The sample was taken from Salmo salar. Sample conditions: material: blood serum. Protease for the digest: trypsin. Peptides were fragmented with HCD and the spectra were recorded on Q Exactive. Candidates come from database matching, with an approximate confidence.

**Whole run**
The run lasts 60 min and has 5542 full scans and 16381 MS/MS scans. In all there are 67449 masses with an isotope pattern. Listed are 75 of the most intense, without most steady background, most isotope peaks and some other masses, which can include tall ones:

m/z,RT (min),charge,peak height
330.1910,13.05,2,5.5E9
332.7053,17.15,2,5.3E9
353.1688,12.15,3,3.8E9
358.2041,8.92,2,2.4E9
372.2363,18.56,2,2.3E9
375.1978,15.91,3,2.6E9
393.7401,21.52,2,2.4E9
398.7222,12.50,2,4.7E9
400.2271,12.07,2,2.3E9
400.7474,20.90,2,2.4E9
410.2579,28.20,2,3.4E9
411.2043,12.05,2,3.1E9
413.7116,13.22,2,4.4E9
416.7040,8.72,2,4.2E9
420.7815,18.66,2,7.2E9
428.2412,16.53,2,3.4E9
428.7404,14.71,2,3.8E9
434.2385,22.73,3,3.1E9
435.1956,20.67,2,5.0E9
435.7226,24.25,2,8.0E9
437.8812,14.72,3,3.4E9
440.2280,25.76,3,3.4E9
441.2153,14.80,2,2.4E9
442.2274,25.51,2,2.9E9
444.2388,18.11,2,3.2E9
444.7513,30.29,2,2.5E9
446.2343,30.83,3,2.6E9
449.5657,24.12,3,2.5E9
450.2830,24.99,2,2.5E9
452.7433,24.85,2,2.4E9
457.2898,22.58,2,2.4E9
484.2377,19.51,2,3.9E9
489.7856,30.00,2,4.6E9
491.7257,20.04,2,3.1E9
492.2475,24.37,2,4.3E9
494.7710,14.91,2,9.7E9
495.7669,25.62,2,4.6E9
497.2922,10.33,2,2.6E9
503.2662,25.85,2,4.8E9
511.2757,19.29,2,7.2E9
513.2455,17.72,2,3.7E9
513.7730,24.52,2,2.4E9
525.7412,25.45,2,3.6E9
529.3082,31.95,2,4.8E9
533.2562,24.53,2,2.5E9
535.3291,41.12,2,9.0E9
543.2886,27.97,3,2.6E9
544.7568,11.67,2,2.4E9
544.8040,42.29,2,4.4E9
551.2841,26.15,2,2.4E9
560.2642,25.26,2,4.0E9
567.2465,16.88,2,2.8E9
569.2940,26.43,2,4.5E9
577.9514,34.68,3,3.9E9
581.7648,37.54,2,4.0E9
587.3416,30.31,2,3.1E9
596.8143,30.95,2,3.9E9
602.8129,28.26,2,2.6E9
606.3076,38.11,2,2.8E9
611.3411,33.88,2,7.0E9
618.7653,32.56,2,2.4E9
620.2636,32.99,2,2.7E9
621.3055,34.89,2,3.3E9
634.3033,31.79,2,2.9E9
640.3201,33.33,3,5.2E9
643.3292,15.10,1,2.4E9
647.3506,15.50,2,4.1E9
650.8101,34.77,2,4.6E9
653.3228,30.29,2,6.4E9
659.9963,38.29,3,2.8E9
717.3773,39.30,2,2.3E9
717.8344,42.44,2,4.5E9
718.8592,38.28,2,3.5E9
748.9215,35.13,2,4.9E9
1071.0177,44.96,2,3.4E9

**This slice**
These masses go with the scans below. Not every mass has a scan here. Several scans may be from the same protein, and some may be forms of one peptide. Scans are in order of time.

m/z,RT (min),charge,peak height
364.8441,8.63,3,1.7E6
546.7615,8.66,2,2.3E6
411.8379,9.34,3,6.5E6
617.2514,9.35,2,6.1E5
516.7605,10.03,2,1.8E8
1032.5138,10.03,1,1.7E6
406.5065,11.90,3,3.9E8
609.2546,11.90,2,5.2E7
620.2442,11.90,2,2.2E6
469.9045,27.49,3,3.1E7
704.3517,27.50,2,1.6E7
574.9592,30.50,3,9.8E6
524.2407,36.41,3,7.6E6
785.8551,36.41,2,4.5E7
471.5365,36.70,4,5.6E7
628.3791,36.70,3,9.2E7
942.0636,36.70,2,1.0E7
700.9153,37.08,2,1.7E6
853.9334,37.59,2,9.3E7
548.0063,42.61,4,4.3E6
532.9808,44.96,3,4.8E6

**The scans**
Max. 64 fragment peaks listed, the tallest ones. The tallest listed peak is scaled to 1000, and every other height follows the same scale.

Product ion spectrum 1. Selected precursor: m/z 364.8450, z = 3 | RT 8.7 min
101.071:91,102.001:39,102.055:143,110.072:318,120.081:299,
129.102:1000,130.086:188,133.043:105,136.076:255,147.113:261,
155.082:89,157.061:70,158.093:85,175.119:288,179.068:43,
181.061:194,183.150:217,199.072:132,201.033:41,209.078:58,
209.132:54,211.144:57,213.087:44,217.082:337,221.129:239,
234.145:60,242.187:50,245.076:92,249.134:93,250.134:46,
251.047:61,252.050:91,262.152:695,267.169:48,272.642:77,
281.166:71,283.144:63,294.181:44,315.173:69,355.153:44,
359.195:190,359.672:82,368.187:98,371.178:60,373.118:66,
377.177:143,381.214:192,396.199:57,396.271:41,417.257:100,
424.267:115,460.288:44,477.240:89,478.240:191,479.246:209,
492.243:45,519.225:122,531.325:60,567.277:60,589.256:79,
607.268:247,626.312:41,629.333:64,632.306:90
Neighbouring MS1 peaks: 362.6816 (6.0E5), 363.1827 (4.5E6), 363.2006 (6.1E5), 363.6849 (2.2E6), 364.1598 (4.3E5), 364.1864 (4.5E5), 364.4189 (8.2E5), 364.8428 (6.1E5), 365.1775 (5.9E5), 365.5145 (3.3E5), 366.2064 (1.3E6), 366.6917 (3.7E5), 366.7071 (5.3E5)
Assignments: 102.055 -> imm E | 158.093 -> y1-17 | 175.119 -> y1 | 217.082 -> a2 | 245.076 -> b2 | 262.152 -> y2 | 359.195 -> int. KET | 359.672 -> y6-17^2 | 368.187 -> y6^2 | 377.177 -> y3 | 589.256 -> y5-18 | 607.268 -> y5
Sequence: DELKETDSR, high, 99%
From: Leucine-rich repeat-containing protein DDB_G0290503 isoform X1 (LOC106569441, A0ABM3CUI0)

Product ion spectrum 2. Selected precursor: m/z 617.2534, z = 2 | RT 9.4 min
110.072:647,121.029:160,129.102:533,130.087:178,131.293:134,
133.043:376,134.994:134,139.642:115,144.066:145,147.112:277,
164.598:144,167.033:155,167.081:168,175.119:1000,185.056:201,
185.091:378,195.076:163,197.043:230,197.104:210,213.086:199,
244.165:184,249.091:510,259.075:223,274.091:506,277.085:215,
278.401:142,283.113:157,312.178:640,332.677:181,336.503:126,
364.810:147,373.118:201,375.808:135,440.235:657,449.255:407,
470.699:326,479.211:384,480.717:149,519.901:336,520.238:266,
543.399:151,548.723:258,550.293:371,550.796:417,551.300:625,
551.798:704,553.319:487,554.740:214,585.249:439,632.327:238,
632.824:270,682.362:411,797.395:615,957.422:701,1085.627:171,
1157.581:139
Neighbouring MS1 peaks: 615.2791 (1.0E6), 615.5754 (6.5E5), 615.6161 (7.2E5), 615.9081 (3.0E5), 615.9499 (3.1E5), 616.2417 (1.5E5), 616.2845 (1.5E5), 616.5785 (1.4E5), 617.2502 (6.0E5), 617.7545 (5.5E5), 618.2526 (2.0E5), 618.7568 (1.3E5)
Assignments: 110.072 -> imm H | 133.043 -> imm C(cam) | 175.119 -> y1 | 213.086 -> b2-64 | 249.091 -> a2 | 259.075 -> b2-18 | 277.085 -> b2 | 312.178 -> y2 | 332.677 -> y5-18^2 | 373.118 -> b3-64 | 440.235 -> y3 | 470.699 -> y7-17^2 | 479.211 -> y7^2 | 553.319 -> y4 | 585.249 -> precursor-64^2 | 682.362 -> y5 | 797.395 -> y6 | 957.422 -> y7
Sequence: M(+15.99)EC(+57.02)DEIQHR, high, 99%
From: Leucine-rich repeat-containing protein DDB_G0290503 isoform X1 (LOC106569441, A0ABM3CUI0)

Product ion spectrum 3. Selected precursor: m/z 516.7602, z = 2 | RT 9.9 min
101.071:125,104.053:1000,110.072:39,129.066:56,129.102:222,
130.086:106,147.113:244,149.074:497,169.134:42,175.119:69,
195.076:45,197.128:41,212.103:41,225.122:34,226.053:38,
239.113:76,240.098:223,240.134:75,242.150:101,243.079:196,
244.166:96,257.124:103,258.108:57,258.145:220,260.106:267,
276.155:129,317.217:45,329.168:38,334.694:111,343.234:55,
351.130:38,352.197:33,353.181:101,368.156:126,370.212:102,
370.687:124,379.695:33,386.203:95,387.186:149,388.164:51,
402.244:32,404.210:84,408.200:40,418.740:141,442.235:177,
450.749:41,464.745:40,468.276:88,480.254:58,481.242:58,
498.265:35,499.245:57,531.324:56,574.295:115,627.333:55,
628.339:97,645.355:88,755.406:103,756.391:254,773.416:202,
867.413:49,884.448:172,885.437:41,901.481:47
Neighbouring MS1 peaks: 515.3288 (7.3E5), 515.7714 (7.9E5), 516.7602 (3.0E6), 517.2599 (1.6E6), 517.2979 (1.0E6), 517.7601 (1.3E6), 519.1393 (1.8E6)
Assignments: 101.071 -> imm Q | 104.053 -> imm M | 129.102 -> y1-18 | 130.086 -> y1-17 | 147.113 -> y1 | 240.098 -> int. QE-18 | 242.150 -> int. QL | 243.079 -> b2-17 | 257.124 -> int. QQ | 258.108 -> int. QE | 258.145 -> y2-18 | 260.106 -> b2 | 276.155 -> y2 | 386.203 -> y3-18 | 387.186 -> y3-17 | 388.164 -> b3 | 404.210 -> y3 | 442.235 -> y7-18^2 | 498.265 -> int. QQQL | 645.355 -> y5 | 755.406 -> y6-18 | 756.391 -> y6-17 | 773.416 -> y6 | 884.448 -> y7-17 | 901.481 -> y7
Sequence: MQQQLQEK, high, 99%
From: Leucine-rich repeat-containing protein DDB_G0290503 isoform X1 (LOC106569441, A0ABM3CUI0)

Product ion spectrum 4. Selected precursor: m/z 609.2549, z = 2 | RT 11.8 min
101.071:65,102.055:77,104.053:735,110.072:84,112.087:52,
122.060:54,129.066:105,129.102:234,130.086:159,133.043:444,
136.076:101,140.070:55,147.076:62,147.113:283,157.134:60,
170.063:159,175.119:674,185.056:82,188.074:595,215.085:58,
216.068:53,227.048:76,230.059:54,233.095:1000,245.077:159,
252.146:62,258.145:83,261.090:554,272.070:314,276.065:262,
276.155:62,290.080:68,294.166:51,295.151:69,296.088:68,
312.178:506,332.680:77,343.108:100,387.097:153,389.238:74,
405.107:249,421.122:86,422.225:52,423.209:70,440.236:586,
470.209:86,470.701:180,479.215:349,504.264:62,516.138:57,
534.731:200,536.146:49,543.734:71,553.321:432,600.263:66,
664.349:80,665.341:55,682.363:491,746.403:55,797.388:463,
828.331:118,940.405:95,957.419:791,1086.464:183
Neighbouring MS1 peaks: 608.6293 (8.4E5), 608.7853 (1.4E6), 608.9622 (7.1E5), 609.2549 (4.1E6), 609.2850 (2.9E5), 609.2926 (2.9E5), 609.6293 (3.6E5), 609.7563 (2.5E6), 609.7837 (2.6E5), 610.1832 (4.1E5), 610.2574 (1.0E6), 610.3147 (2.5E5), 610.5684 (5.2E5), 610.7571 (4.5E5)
Compared with scan 2, this peptide measures about 16.00 Da lighter. The peaks in common include scan 2's y1, y2, y3, y4, y5, y6, y7 and y7^2. Shifted by that mass: scan 2's b2 to 261.090.
Assignments: 101.071 -> imm Q | 102.055 -> imm E | 104.053 -> imm M | 110.072 -> imm H | 112.087 -> imm R-17 | 133.043 -> imm C(cam) | 175.119 -> y1 | 233.095 -> a2 | 245.077 -> int. DE | 261.090 -> b2 | 272.070 -> int. EC(+57.02)-18 | 276.065 -> int. C(+57.02)D | 290.080 -> int. EC(+57.02) | 294.166 -> y2-18 | 295.151 -> y2-17 | 312.178 -> y2 | 332.680 -> y5-18^2 | 387.097 -> int. EC(+57.02)D-18 | 405.107 -> int. EC(+57.02)D | 421.122 -> b3 | 422.225 -> y3-18 | 423.209 -> y3-17 | 440.236 -> y3 | 470.209 -> y7-18^2 | 470.701 -> y7-17^2 | 479.215 -> y7^2 | 534.731 -> y8-18^2 | 536.146 -> b4 | 543.734 -> y8^2 | 553.321 -> y4 | 664.349 -> y5-18 | 665.341 -> y5-17 | 682.363 -> y5 | 797.388 -> y6 | 957.419 -> y7 | 1086.464 -> y8
Sequence: MEC(+57.02)DEIQHR, high, 99%
From: Leucine-rich repeat-containing protein DDB_G0290503 isoform X1 (LOC106569441, A0ABM3CUI0)

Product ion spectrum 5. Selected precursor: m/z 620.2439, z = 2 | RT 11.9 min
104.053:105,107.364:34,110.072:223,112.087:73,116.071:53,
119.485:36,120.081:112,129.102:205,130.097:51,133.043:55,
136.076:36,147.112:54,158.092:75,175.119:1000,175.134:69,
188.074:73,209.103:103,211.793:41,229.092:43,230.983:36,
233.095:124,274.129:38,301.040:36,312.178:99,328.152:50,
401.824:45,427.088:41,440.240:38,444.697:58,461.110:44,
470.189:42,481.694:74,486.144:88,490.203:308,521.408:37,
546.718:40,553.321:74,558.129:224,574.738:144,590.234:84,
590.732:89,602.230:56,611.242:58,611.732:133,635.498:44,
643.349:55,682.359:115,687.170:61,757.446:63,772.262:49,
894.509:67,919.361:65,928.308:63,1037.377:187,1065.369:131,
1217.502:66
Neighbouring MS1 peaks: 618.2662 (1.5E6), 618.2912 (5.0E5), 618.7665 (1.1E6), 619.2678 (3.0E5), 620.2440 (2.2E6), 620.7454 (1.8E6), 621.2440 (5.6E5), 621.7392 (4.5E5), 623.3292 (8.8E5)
Against scan 4, the neutral mass is about 21.98 Da heavier. Recurring here: scan 4's y1, y2, y3, y4 and y5. Moved by the same mass: scan 4's b4 to 558.129.
Assignments: 104.053 -> imm M | 110.072 -> imm H | 112.087 -> imm R-17 | 133.043 -> imm C(cam) | 158.092 -> y1-17 | 175.119 -> y1 | 312.178 -> y2 | 427.088 -> int. E(+21.98)C(+57.02)D | 440.240 -> y3 | 553.321 -> y4 | 558.129 -> b4 | 611.242 -> precursor-18^2 | 611.732 -> precursor-17^2 | 682.359 -> y5 | 687.170 -> b5 | 928.308 -> b7 | 1037.377 -> a8 | 1065.369 -> b8
Sequence: MEC(+57.02)DEIQHR with a sodium ion in place of a proton (+21.982 Da) (unlocalised), fairly high, 90%
From: Leucine-rich repeat-containing protein DDB_G0290503 isoform X1 (LOC106569441, A0ABM3CUI0)

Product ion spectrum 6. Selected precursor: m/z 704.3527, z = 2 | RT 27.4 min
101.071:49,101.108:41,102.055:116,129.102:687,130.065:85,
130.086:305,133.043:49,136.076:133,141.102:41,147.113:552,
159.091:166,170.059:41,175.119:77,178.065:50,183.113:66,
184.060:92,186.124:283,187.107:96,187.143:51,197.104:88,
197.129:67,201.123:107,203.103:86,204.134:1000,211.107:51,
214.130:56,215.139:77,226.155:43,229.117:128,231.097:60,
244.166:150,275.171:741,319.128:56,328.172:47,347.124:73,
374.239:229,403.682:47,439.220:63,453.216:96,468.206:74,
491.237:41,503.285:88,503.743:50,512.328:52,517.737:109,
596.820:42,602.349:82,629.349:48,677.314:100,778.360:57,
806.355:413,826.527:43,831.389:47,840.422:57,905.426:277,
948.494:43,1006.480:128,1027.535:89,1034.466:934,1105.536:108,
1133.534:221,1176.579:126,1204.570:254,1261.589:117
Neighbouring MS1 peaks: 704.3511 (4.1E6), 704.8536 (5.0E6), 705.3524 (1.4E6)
Assignments: 101.108 -> imm K | 102.055 -> imm E | 129.102 -> y1-18 | 130.086 -> y1-17 | 136.076 -> imm Y | 147.113 -> y1 | 159.091 -> imm W | 186.124 -> y2-18 | 187.107 -> y2-17 | 197.104 -> b2-17 | 201.123 -> int. EV-28 | 204.134 -> y2 | 211.107 -> int. EV-18 | 214.130 -> b2 | 229.117 -> int. EV | 275.171 -> y3 | 328.172 -> b3 | 374.239 -> y4 | 403.682 -> b6^2 | 453.216 -> b7^2 | 491.237 -> b4 | 503.285 -> y5 | 517.737 -> b8^2 | 602.349 -> y6 | 677.314 -> b5 | 778.360 -> a6 | 806.355 -> b6 | 905.426 -> b7 | 1034.466 -> b8 | 1105.536 -> a9 | 1133.534 -> b9 | 1176.579 -> a10 | 1204.570 -> b10 | 1261.589 -> b11
Sequence: GRNYWEVEVAGK, high, 99%
From: Leucine-rich repeat-containing protein DDB_G0290503 isoform X1 (LOC106569441, A0ABM3CUI0)

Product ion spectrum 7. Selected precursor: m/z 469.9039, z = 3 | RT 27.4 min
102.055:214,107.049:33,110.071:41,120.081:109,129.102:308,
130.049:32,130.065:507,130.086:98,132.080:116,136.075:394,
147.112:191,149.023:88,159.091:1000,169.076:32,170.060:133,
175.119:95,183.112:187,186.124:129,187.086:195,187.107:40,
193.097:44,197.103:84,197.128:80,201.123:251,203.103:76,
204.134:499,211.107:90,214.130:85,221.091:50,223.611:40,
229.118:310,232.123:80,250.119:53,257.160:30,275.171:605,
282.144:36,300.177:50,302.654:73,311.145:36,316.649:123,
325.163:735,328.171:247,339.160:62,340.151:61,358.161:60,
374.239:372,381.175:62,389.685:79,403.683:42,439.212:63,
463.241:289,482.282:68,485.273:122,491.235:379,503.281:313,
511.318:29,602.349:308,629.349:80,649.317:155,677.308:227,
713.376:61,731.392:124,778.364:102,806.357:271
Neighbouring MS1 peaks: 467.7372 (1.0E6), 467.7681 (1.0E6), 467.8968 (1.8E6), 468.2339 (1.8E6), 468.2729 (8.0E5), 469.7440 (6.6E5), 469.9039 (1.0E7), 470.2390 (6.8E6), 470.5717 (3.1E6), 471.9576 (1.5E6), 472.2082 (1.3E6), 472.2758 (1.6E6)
Same neutral mass as scan 6, at another charge and at about the same time. The peaks in common include that scan's b6, b6^2, y1, y2, y3, y4, y5 and y6.
Assignments: 102.055 -> imm E | 129.102 -> y1-18 | 130.086 -> y1-17 | 136.075 -> imm Y | 147.112 -> y1 | 159.091 -> imm W | 186.124 -> y2-18 | 187.107 -> y2-17 | 197.103 -> b2-17 | 201.123 -> int. EV-28 | 204.134 -> y2 | 211.107 -> int. EV-18 | 214.130 -> b2 | 229.118 -> int. EV | 257.160 -> y3-18 | 275.171 -> y3 | 300.177 -> a3 | 311.145 -> b3-17 | 328.171 -> b3 | 339.160 -> b5^2 | 340.151 -> int. EVE-18 | 358.161 -> int. EVE | 374.239 -> y4 | 403.683 -> b6^2 | 463.241 -> a4 | 485.273 -> y5-18 | 491.235 -> b4 | 503.281 -> y5 | 602.349 -> y6 | 649.317 -> a5 | 677.308 -> b5 | 713.376 -> y7-18 | 731.392 -> y7 | 778.364 -> a6 | 806.357 -> b6
Sequence: GRNYWEVEVAGK, high, 99%
From: Leucine-rich repeat-containing protein DDB_G0290503 isoform X1 (LOC106569441, A0ABM3CUI0)

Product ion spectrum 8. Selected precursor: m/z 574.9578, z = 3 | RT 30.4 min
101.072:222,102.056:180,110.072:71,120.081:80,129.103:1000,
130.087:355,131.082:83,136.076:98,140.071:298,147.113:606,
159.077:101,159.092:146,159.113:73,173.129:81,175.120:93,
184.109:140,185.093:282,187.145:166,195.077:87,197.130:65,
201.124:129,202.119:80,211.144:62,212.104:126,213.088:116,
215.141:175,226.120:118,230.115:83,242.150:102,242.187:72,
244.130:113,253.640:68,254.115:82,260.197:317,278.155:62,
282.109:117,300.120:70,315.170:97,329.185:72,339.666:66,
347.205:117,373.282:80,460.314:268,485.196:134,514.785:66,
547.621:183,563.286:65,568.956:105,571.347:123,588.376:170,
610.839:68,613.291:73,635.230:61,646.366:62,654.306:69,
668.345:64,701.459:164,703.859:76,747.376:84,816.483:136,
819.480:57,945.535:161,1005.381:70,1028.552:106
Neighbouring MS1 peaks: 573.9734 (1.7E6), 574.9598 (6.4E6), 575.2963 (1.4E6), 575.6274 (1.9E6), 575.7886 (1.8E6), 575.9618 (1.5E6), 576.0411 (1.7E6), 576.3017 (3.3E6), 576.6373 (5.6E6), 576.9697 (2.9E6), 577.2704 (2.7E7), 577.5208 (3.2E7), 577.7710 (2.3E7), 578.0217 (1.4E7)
Assignments: 101.072 -> a1 | 102.056 -> imm E | 129.103 -> y1-18 | 130.087 -> y1-17 | 131.082 -> int. SA-28 | 147.113 -> y1 | 159.077 -> int. SA | 173.129 -> int. SL-28 | 187.145 -> y3^2 | 201.124 -> int. SL | 202.119 -> a2 | 212.104 -> b2-18 | 213.088 -> b2-17 | 230.115 -> b2 | 242.150 -> int. LQ | 242.187 -> y2-18 | 244.130 -> int. DK | 260.197 -> y2 | 300.120 -> b3-17 | 315.170 -> int. ADK | 329.185 -> int. LQS | 373.282 -> y3 | 460.314 -> y4 | 485.196 -> b5-18 | 568.956 -> precursor-18^3 | 571.347 -> y5-17 | 588.376 -> y5 | 610.839 -> y10^2 | 613.291 -> b6-18 | 668.345 -> y11^2 | 701.459 -> y6 | 703.859 -> y12^2 | 747.376 -> y13^2 | 816.483 -> y7 | 945.535 -> y8 | 1005.381 -> b9-17
Sequence: QTSADKM(+15.99)EDLQSLLK, high, 99%
From: Leucine-rich repeat-containing protein DDB_G0290503 isoform X1 (LOC106569441, A0ABM3CUI0)

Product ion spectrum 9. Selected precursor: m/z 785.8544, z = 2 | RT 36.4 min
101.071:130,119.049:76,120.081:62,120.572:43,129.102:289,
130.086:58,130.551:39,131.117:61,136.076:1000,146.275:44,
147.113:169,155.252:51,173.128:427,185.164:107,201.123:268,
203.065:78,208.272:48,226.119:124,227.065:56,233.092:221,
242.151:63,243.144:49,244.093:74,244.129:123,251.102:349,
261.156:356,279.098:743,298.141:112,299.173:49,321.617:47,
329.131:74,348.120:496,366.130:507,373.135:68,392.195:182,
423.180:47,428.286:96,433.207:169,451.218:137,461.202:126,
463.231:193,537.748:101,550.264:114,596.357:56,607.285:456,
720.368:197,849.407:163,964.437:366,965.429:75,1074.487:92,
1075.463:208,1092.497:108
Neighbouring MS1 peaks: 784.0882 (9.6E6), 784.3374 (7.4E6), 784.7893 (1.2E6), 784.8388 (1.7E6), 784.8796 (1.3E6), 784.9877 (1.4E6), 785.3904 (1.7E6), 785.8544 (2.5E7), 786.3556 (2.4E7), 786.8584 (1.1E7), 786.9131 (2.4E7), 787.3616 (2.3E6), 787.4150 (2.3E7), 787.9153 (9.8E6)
Assignments: 101.071 -> imm Q | 129.102 -> y1-18 | 130.086 -> y1-17 | 136.076 -> imm Y | 147.113 -> y1 | 173.128 -> int. SL-28 | 201.123 -> int. SL | 203.065 -> int. DS | 242.151 -> int. LQ | 243.144 -> y2-18 | 244.093 -> int. QD | 244.129 -> y2-17 | 251.102 -> a2 | 261.156 -> y2 | 279.098 -> b2 | 348.120 -> b3-18 | 366.130 -> b3 | 373.135 -> int. QDE | 392.195 -> y3 | 461.202 -> b4-18 | 463.231 -> y4 | 537.748 -> y10-18^2 | 550.264 -> y5 | 607.285 -> y6 | 720.368 -> y7 | 849.407 -> y8 | 964.437 -> b8 | 1074.487 -> y10-18 | 1075.463 -> y10-17 | 1092.497 -> y10
Sequence: YDSLQDELGSAMNK, high, 99%
From: Leucine-rich repeat-containing protein DDB_G0290503 isoform X1 (LOC106569441, A0ABM3CUI0)

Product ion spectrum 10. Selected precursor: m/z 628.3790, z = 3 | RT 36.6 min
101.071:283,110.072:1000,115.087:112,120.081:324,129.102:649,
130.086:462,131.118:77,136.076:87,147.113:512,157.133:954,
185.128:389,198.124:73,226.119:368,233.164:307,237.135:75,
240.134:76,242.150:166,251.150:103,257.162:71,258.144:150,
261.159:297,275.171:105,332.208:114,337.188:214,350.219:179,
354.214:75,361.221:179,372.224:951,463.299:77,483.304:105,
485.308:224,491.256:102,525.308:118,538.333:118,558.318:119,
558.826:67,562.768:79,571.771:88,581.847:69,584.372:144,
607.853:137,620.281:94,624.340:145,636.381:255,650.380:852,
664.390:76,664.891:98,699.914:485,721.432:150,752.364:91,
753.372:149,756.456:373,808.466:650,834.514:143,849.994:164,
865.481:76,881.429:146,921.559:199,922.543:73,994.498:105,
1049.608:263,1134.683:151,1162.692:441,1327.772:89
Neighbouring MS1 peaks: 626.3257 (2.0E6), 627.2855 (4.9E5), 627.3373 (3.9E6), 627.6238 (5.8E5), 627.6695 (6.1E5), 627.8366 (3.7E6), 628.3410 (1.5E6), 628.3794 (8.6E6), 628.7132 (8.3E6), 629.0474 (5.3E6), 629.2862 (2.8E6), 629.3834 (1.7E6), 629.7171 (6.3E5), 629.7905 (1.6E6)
Assignments: 101.071 -> imm Q | 110.072 -> imm H | 129.102 -> y1-18 | 130.086 -> y1-17 | 147.113 -> y1 | 157.133 -> a2 | 185.128 -> b2 | 198.124 -> int. PQ-28 | 226.119 -> int. PQ | 237.135 -> int. HV | 242.150 -> int. IQ | 251.150 -> int. LH | 257.162 -> y2-18 | 258.144 -> y2-17 | 275.171 -> y2 | 350.219 -> int. LHV | 354.214 -> y3-18 | 361.221 -> y6^2 | 372.224 -> y3 | 463.299 -> int. LHVL | 483.304 -> b5 | 485.308 -> y4 | 525.308 -> b10^2 | 538.333 -> y9^2 | 581.847 -> b11^2 | 584.372 -> y5 | 650.380 -> b12^2 | 699.914 -> b13^2 | 721.432 -> y6 | 756.456 -> b14^2 | 808.466 -> b8 | 834.514 -> y7 | 921.559 -> b9 | 1049.608 -> b10 | 1162.692 -> b11
Sequence: ALAARPLDIQLHVLPQK, high, 99%
From: Leucine-rich repeat-containing protein DDB_G0290503 isoform X1 (LOC106569441, A0ABM3CUI0)

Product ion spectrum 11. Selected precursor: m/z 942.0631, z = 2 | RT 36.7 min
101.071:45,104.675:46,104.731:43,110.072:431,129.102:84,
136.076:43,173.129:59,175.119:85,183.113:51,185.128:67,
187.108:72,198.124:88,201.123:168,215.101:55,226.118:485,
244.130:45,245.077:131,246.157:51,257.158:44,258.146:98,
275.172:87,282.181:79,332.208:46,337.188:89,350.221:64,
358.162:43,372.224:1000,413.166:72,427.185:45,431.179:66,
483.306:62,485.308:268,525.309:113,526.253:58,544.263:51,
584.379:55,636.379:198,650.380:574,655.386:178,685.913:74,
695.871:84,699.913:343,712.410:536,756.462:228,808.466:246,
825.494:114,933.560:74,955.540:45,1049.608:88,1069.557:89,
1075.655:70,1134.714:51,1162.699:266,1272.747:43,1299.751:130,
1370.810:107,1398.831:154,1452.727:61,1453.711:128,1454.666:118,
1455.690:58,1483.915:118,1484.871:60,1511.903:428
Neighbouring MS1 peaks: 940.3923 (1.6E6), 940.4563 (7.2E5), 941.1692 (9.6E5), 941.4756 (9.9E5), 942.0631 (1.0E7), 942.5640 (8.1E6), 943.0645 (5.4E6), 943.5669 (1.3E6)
Same neutral mass as scan 10, at another charge and at about the same time. Recurring here: scan 10's b11, b12^2, b13^2, b14^2, y2, y3, y4 and y5.
Assignments: 101.071 -> imm Q | 110.072 -> imm H | 129.102 -> y1-18 | 185.128 -> b2 | 198.124 -> int. PQ-28 | 226.118 -> int. PQ | 257.158 -> y2-18 | 258.146 -> y2-17 | 275.172 -> y2 | 350.221 -> int. LHV | 372.224 -> y3 | 483.306 -> b5 | 485.308 -> y4 | 525.309 -> b10^2 | 584.379 -> y5 | 650.380 -> b12^2 | 699.913 -> b13^2 | 756.462 -> b14^2 | 808.466 -> b8 | 1049.608 -> b10 | 1075.655 -> y9 | 1162.699 -> b11 | 1299.751 -> b12 | 1398.831 -> b13 | 1483.915 -> a14 | 1511.903 -> b14
Sequence: ALAARPLDIQLHVLPQK, high, 99%
From: Leucine-rich repeat-containing protein DDB_G0290503 isoform X1 (LOC106569441, A0ABM3CUI0)

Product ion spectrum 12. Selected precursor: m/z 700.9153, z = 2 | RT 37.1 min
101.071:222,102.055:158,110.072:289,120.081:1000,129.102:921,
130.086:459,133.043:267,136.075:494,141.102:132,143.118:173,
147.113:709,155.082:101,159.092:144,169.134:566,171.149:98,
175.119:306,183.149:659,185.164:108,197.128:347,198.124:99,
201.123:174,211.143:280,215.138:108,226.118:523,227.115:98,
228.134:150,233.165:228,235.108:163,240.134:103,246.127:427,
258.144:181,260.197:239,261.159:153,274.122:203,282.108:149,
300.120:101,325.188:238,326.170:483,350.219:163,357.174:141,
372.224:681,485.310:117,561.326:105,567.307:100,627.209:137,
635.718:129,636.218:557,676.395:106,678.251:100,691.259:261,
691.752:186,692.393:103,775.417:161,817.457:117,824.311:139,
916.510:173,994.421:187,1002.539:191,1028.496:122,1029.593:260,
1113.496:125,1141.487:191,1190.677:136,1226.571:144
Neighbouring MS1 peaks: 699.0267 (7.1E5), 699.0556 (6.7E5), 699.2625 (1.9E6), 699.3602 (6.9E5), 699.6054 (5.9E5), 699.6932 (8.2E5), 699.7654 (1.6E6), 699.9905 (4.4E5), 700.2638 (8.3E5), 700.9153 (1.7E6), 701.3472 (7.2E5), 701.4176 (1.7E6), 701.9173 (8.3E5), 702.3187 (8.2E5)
Compared with scan 11, this peptide measures about 482.30 Da lighter. Recurring here: that scan's y3 and y4. Moved by the same mass: scan 11's b8 to 326.170 (b3 here), b10 to 567.307 (b5 here), b12 to 817.457 (b7 here), b14 to 1029.593 (b9 here).
Assignments: 101.071 -> imm Q | 110.072 -> imm H | 129.102 -> y1-18 | 130.086 -> y1-17 | 147.113 -> y1 | 183.149 -> a2 | 211.143 -> b2 | 258.144 -> y2-17 | 326.170 -> b3 | 350.219 -> int. LHV | 357.174 -> int. DIQ | 372.224 -> y3 | 485.310 -> y4 | 567.307 -> b5 | 692.393 -> precursor-17^2 | 817.457 -> b7 | 916.510 -> b8 | 1029.593 -> b9 | 1190.677 -> y10
Sequence: PLDIQLHVLPQK, high, 99%
From: Leucine-rich repeat-containing protein DDB_G0290503 isoform X1 (LOC106569441, A0ABM3CUI0)

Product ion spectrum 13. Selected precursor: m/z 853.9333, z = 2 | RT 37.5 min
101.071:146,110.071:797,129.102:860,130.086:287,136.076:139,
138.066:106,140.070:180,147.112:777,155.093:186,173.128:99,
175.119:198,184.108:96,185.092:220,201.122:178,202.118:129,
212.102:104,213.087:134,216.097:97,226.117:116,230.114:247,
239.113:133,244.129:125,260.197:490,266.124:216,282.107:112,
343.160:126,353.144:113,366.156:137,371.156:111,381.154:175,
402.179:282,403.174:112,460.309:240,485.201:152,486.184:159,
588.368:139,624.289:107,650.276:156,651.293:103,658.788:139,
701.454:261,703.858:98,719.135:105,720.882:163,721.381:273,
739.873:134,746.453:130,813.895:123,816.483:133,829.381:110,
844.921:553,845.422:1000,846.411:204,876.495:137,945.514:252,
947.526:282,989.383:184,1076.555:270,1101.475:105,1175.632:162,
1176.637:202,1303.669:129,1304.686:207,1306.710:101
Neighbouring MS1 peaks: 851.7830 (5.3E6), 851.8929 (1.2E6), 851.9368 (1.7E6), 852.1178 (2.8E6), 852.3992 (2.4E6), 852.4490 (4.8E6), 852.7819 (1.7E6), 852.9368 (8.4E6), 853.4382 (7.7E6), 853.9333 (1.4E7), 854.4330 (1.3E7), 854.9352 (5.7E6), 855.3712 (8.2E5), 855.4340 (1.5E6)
Compared with scan 8, the neutral mass is about 16.00 Da lighter. Shared peaks include scan 8's b2, y1, y2, y4, y5, y6, y7 and y8.
Assignments: 101.071 -> a1 | 129.102 -> y1-18 | 130.086 -> y1-17 | 147.112 -> y1 | 173.128 -> int. SL-28 | 201.122 -> int. SL | 202.118 -> a2 | 212.102 -> b2-18 | 213.087 -> b2-17 | 216.097 -> int. QS | 230.114 -> b2 | 244.129 -> int. DK | 260.197 -> y2 | 371.156 -> b4-17 | 460.309 -> y4 | 485.201 -> b5-18 | 486.184 -> b5-17 | 588.368 -> y5 | 624.289 -> b11^2 | 658.788 -> b12-18^2 | 701.454 -> y6 | 816.483 -> y7 | 844.921 -> precursor-18^2 | 845.422 -> precursor-17^2 | 945.514 -> y8 | 989.383 -> b9-17 | 1076.555 -> y9 | 1101.475 -> b10-18
Sequence: QTSADKMEDLQSLLK, high, 99%
From: Leucine-rich repeat-containing protein DDB_G0290503 isoform X1 (LOC106569441, A0ABM3CUI0)

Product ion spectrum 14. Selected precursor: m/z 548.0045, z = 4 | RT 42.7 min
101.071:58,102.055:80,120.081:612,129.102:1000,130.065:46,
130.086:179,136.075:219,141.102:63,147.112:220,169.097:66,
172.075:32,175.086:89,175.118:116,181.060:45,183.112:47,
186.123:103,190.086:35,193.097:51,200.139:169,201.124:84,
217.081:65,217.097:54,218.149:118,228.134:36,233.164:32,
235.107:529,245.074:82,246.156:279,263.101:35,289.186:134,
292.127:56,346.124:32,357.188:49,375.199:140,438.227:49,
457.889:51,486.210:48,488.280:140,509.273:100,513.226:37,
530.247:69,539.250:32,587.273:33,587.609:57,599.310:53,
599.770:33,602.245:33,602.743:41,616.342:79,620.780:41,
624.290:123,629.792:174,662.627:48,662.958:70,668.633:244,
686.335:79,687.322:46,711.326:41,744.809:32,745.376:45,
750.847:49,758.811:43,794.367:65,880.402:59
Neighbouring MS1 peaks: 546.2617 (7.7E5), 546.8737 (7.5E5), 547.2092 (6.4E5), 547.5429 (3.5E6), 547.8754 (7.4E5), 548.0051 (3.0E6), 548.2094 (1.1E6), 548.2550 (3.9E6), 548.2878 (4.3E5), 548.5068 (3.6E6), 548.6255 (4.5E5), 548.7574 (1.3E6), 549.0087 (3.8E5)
Assignments: no assignments
Sequence: unidentified

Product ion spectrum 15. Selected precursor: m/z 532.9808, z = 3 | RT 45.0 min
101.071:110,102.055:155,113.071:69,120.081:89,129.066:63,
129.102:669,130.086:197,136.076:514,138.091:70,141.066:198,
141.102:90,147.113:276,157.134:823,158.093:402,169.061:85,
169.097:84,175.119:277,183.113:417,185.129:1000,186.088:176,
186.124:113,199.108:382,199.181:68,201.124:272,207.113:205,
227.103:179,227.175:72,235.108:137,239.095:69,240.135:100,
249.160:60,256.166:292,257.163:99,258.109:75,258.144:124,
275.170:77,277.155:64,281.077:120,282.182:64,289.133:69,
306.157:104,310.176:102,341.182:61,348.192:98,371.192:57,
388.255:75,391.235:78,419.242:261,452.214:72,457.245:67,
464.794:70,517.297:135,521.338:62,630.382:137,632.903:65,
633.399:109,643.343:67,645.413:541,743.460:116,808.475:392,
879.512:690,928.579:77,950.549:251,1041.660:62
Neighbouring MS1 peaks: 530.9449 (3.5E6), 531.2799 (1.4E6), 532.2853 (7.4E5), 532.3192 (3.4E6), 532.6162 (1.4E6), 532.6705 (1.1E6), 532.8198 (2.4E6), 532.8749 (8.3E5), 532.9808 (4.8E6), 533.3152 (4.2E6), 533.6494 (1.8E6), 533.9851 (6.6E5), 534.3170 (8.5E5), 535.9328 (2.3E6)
Assignments: 101.071 -> imm Q | 102.055 -> imm E | 129.102 -> y1-18 | 130.086 -> y1-17 | 138.091 -> y2^2 | 147.113 -> y1 | 158.093 -> a2 | 169.061 -> b2-17 | 186.088 -> b2 | 257.163 -> y2-18 | 258.144 -> y2-17 | 275.170 -> y2 | 371.192 -> int. EQI | 388.255 -> y3 | 464.794 -> y7^2 | 517.297 -> y4 | 521.338 -> y8^2 | 630.382 -> y5 | 632.903 -> y10-18^2 | 633.399 -> y10-17^2 | 743.460 -> y6 | 928.579 -> y7 | 1041.660 -> y8
Sequence: NAEQILK(+57.02)IIELQK, fairly high, 90%
From: Leucine-rich repeat-containing protein DDB_G0290503 isoform X1 (LOC106569441, A0ABM3CUI0)

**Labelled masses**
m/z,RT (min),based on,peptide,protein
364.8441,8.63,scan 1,DELKETDSR,Leucine-rich repeat-containing protein DDB_G0290503 isoform X1 (A0ABM3CUI0)
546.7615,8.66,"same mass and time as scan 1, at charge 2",DELKETDSR,Leucine-rich repeat-containing protein DDB_G0290503 isoform X1 (A0ABM3CUI0)
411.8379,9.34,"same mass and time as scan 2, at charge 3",M(+15.99)EC(+57.02)DEIQHR,Leucine-rich repeat-containing protein DDB_G0290503 isoform X1 (A0ABM3CUI0)
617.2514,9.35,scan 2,M(+15.99)EC(+57.02)DEIQHR,Leucine-rich repeat-containing protein DDB_G0290503 isoform X1 (A0ABM3CUI0)
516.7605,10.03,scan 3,MQQQLQEK,Leucine-rich repeat-containing protein DDB_G0290503 isoform X1 (A0ABM3CUI0)
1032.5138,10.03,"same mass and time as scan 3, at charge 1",MQQQLQEK,Leucine-rich repeat-containing protein DDB_G0290503 isoform X1 (A0ABM3CUI0)
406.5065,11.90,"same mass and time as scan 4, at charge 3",MEC(+57.02)DEIQHR,Leucine-rich repeat-containing protein DDB_G0290503 isoform X1 (A0ABM3CUI0)
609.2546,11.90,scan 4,MEC(+57.02)DEIQHR,Leucine-rich repeat-containing protein DDB_G0290503 isoform X1 (A0ABM3CUI0)
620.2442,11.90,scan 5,MEC(+57.02)DEIQHR with a sodium ion in place of a proton (+21.982 Da); the site is not settled,Leucine-rich repeat-containing protein DDB_G0290503 isoform X1 (A0ABM3CUI0)
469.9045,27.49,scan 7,GRNYWEVEVAGK,Leucine-rich repeat-containing protein DDB_G0290503 isoform X1 (A0ABM3CUI0)
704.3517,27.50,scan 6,GRNYWEVEVAGK,Leucine-rich repeat-containing protein DDB_G0290503 isoform X1 (A0ABM3CUI0)
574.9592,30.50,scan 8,QTSADKM(+15.99)EDLQSLLK,Leucine-rich repeat-containing protein DDB_G0290503 isoform X1 (A0ABM3CUI0)
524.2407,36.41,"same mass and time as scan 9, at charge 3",YDSLQDELGSAMNK,Leucine-rich repeat-containing protein DDB_G0290503 isoform X1 (A0ABM3CUI0)
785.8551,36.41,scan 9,YDSLQDELGSAMNK,Leucine-rich repeat-containing protein DDB_G0290503 isoform X1 (A0ABM3CUI0)
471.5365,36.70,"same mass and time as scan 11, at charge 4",ALAARPLDIQLHVLPQK,Leucine-rich repeat-containing protein DDB_G0290503 isoform X1 (A0ABM3CUI0)
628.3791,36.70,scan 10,ALAARPLDIQLHVLPQK,Leucine-rich repeat-containing protein DDB_G0290503 isoform X1 (A0ABM3CUI0)
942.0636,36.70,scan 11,ALAARPLDIQLHVLPQK,Leucine-rich repeat-containing protein DDB_G0290503 isoform X1 (A0ABM3CUI0)
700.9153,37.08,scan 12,PLDIQLHVLPQK,Leucine-rich repeat-containing protein DDB_G0290503 isoform X1 (A0ABM3CUI0)
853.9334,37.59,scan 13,QTSADKMEDLQSLLK,Leucine-rich repeat-containing protein DDB_G0290503 isoform X1 (A0ABM3CUI0)
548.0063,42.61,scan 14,not assigned,-
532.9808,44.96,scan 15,NAEQILK(+57.02)IIELQK,Leucine-rich repeat-containing protein DDB_G0290503 isoform X1 (A0ABM3CUI0)

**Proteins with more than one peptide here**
- Scans 1, 2, 3, 4, 5, 6, 7, 8, 9, 10, 11, 12, 13 and 15: 9 peptides of Leucine-rich repeat-containing protein DDB_G0290503 isoform X1 (LOC106569441, A0ABM3CUI0). These scans cover residues 956-964, 991-1005, 1025-1037, 1420-1433, 2053-2061, 2079-2086, 2192-2203 and 2242-2258 of its 2322 residues.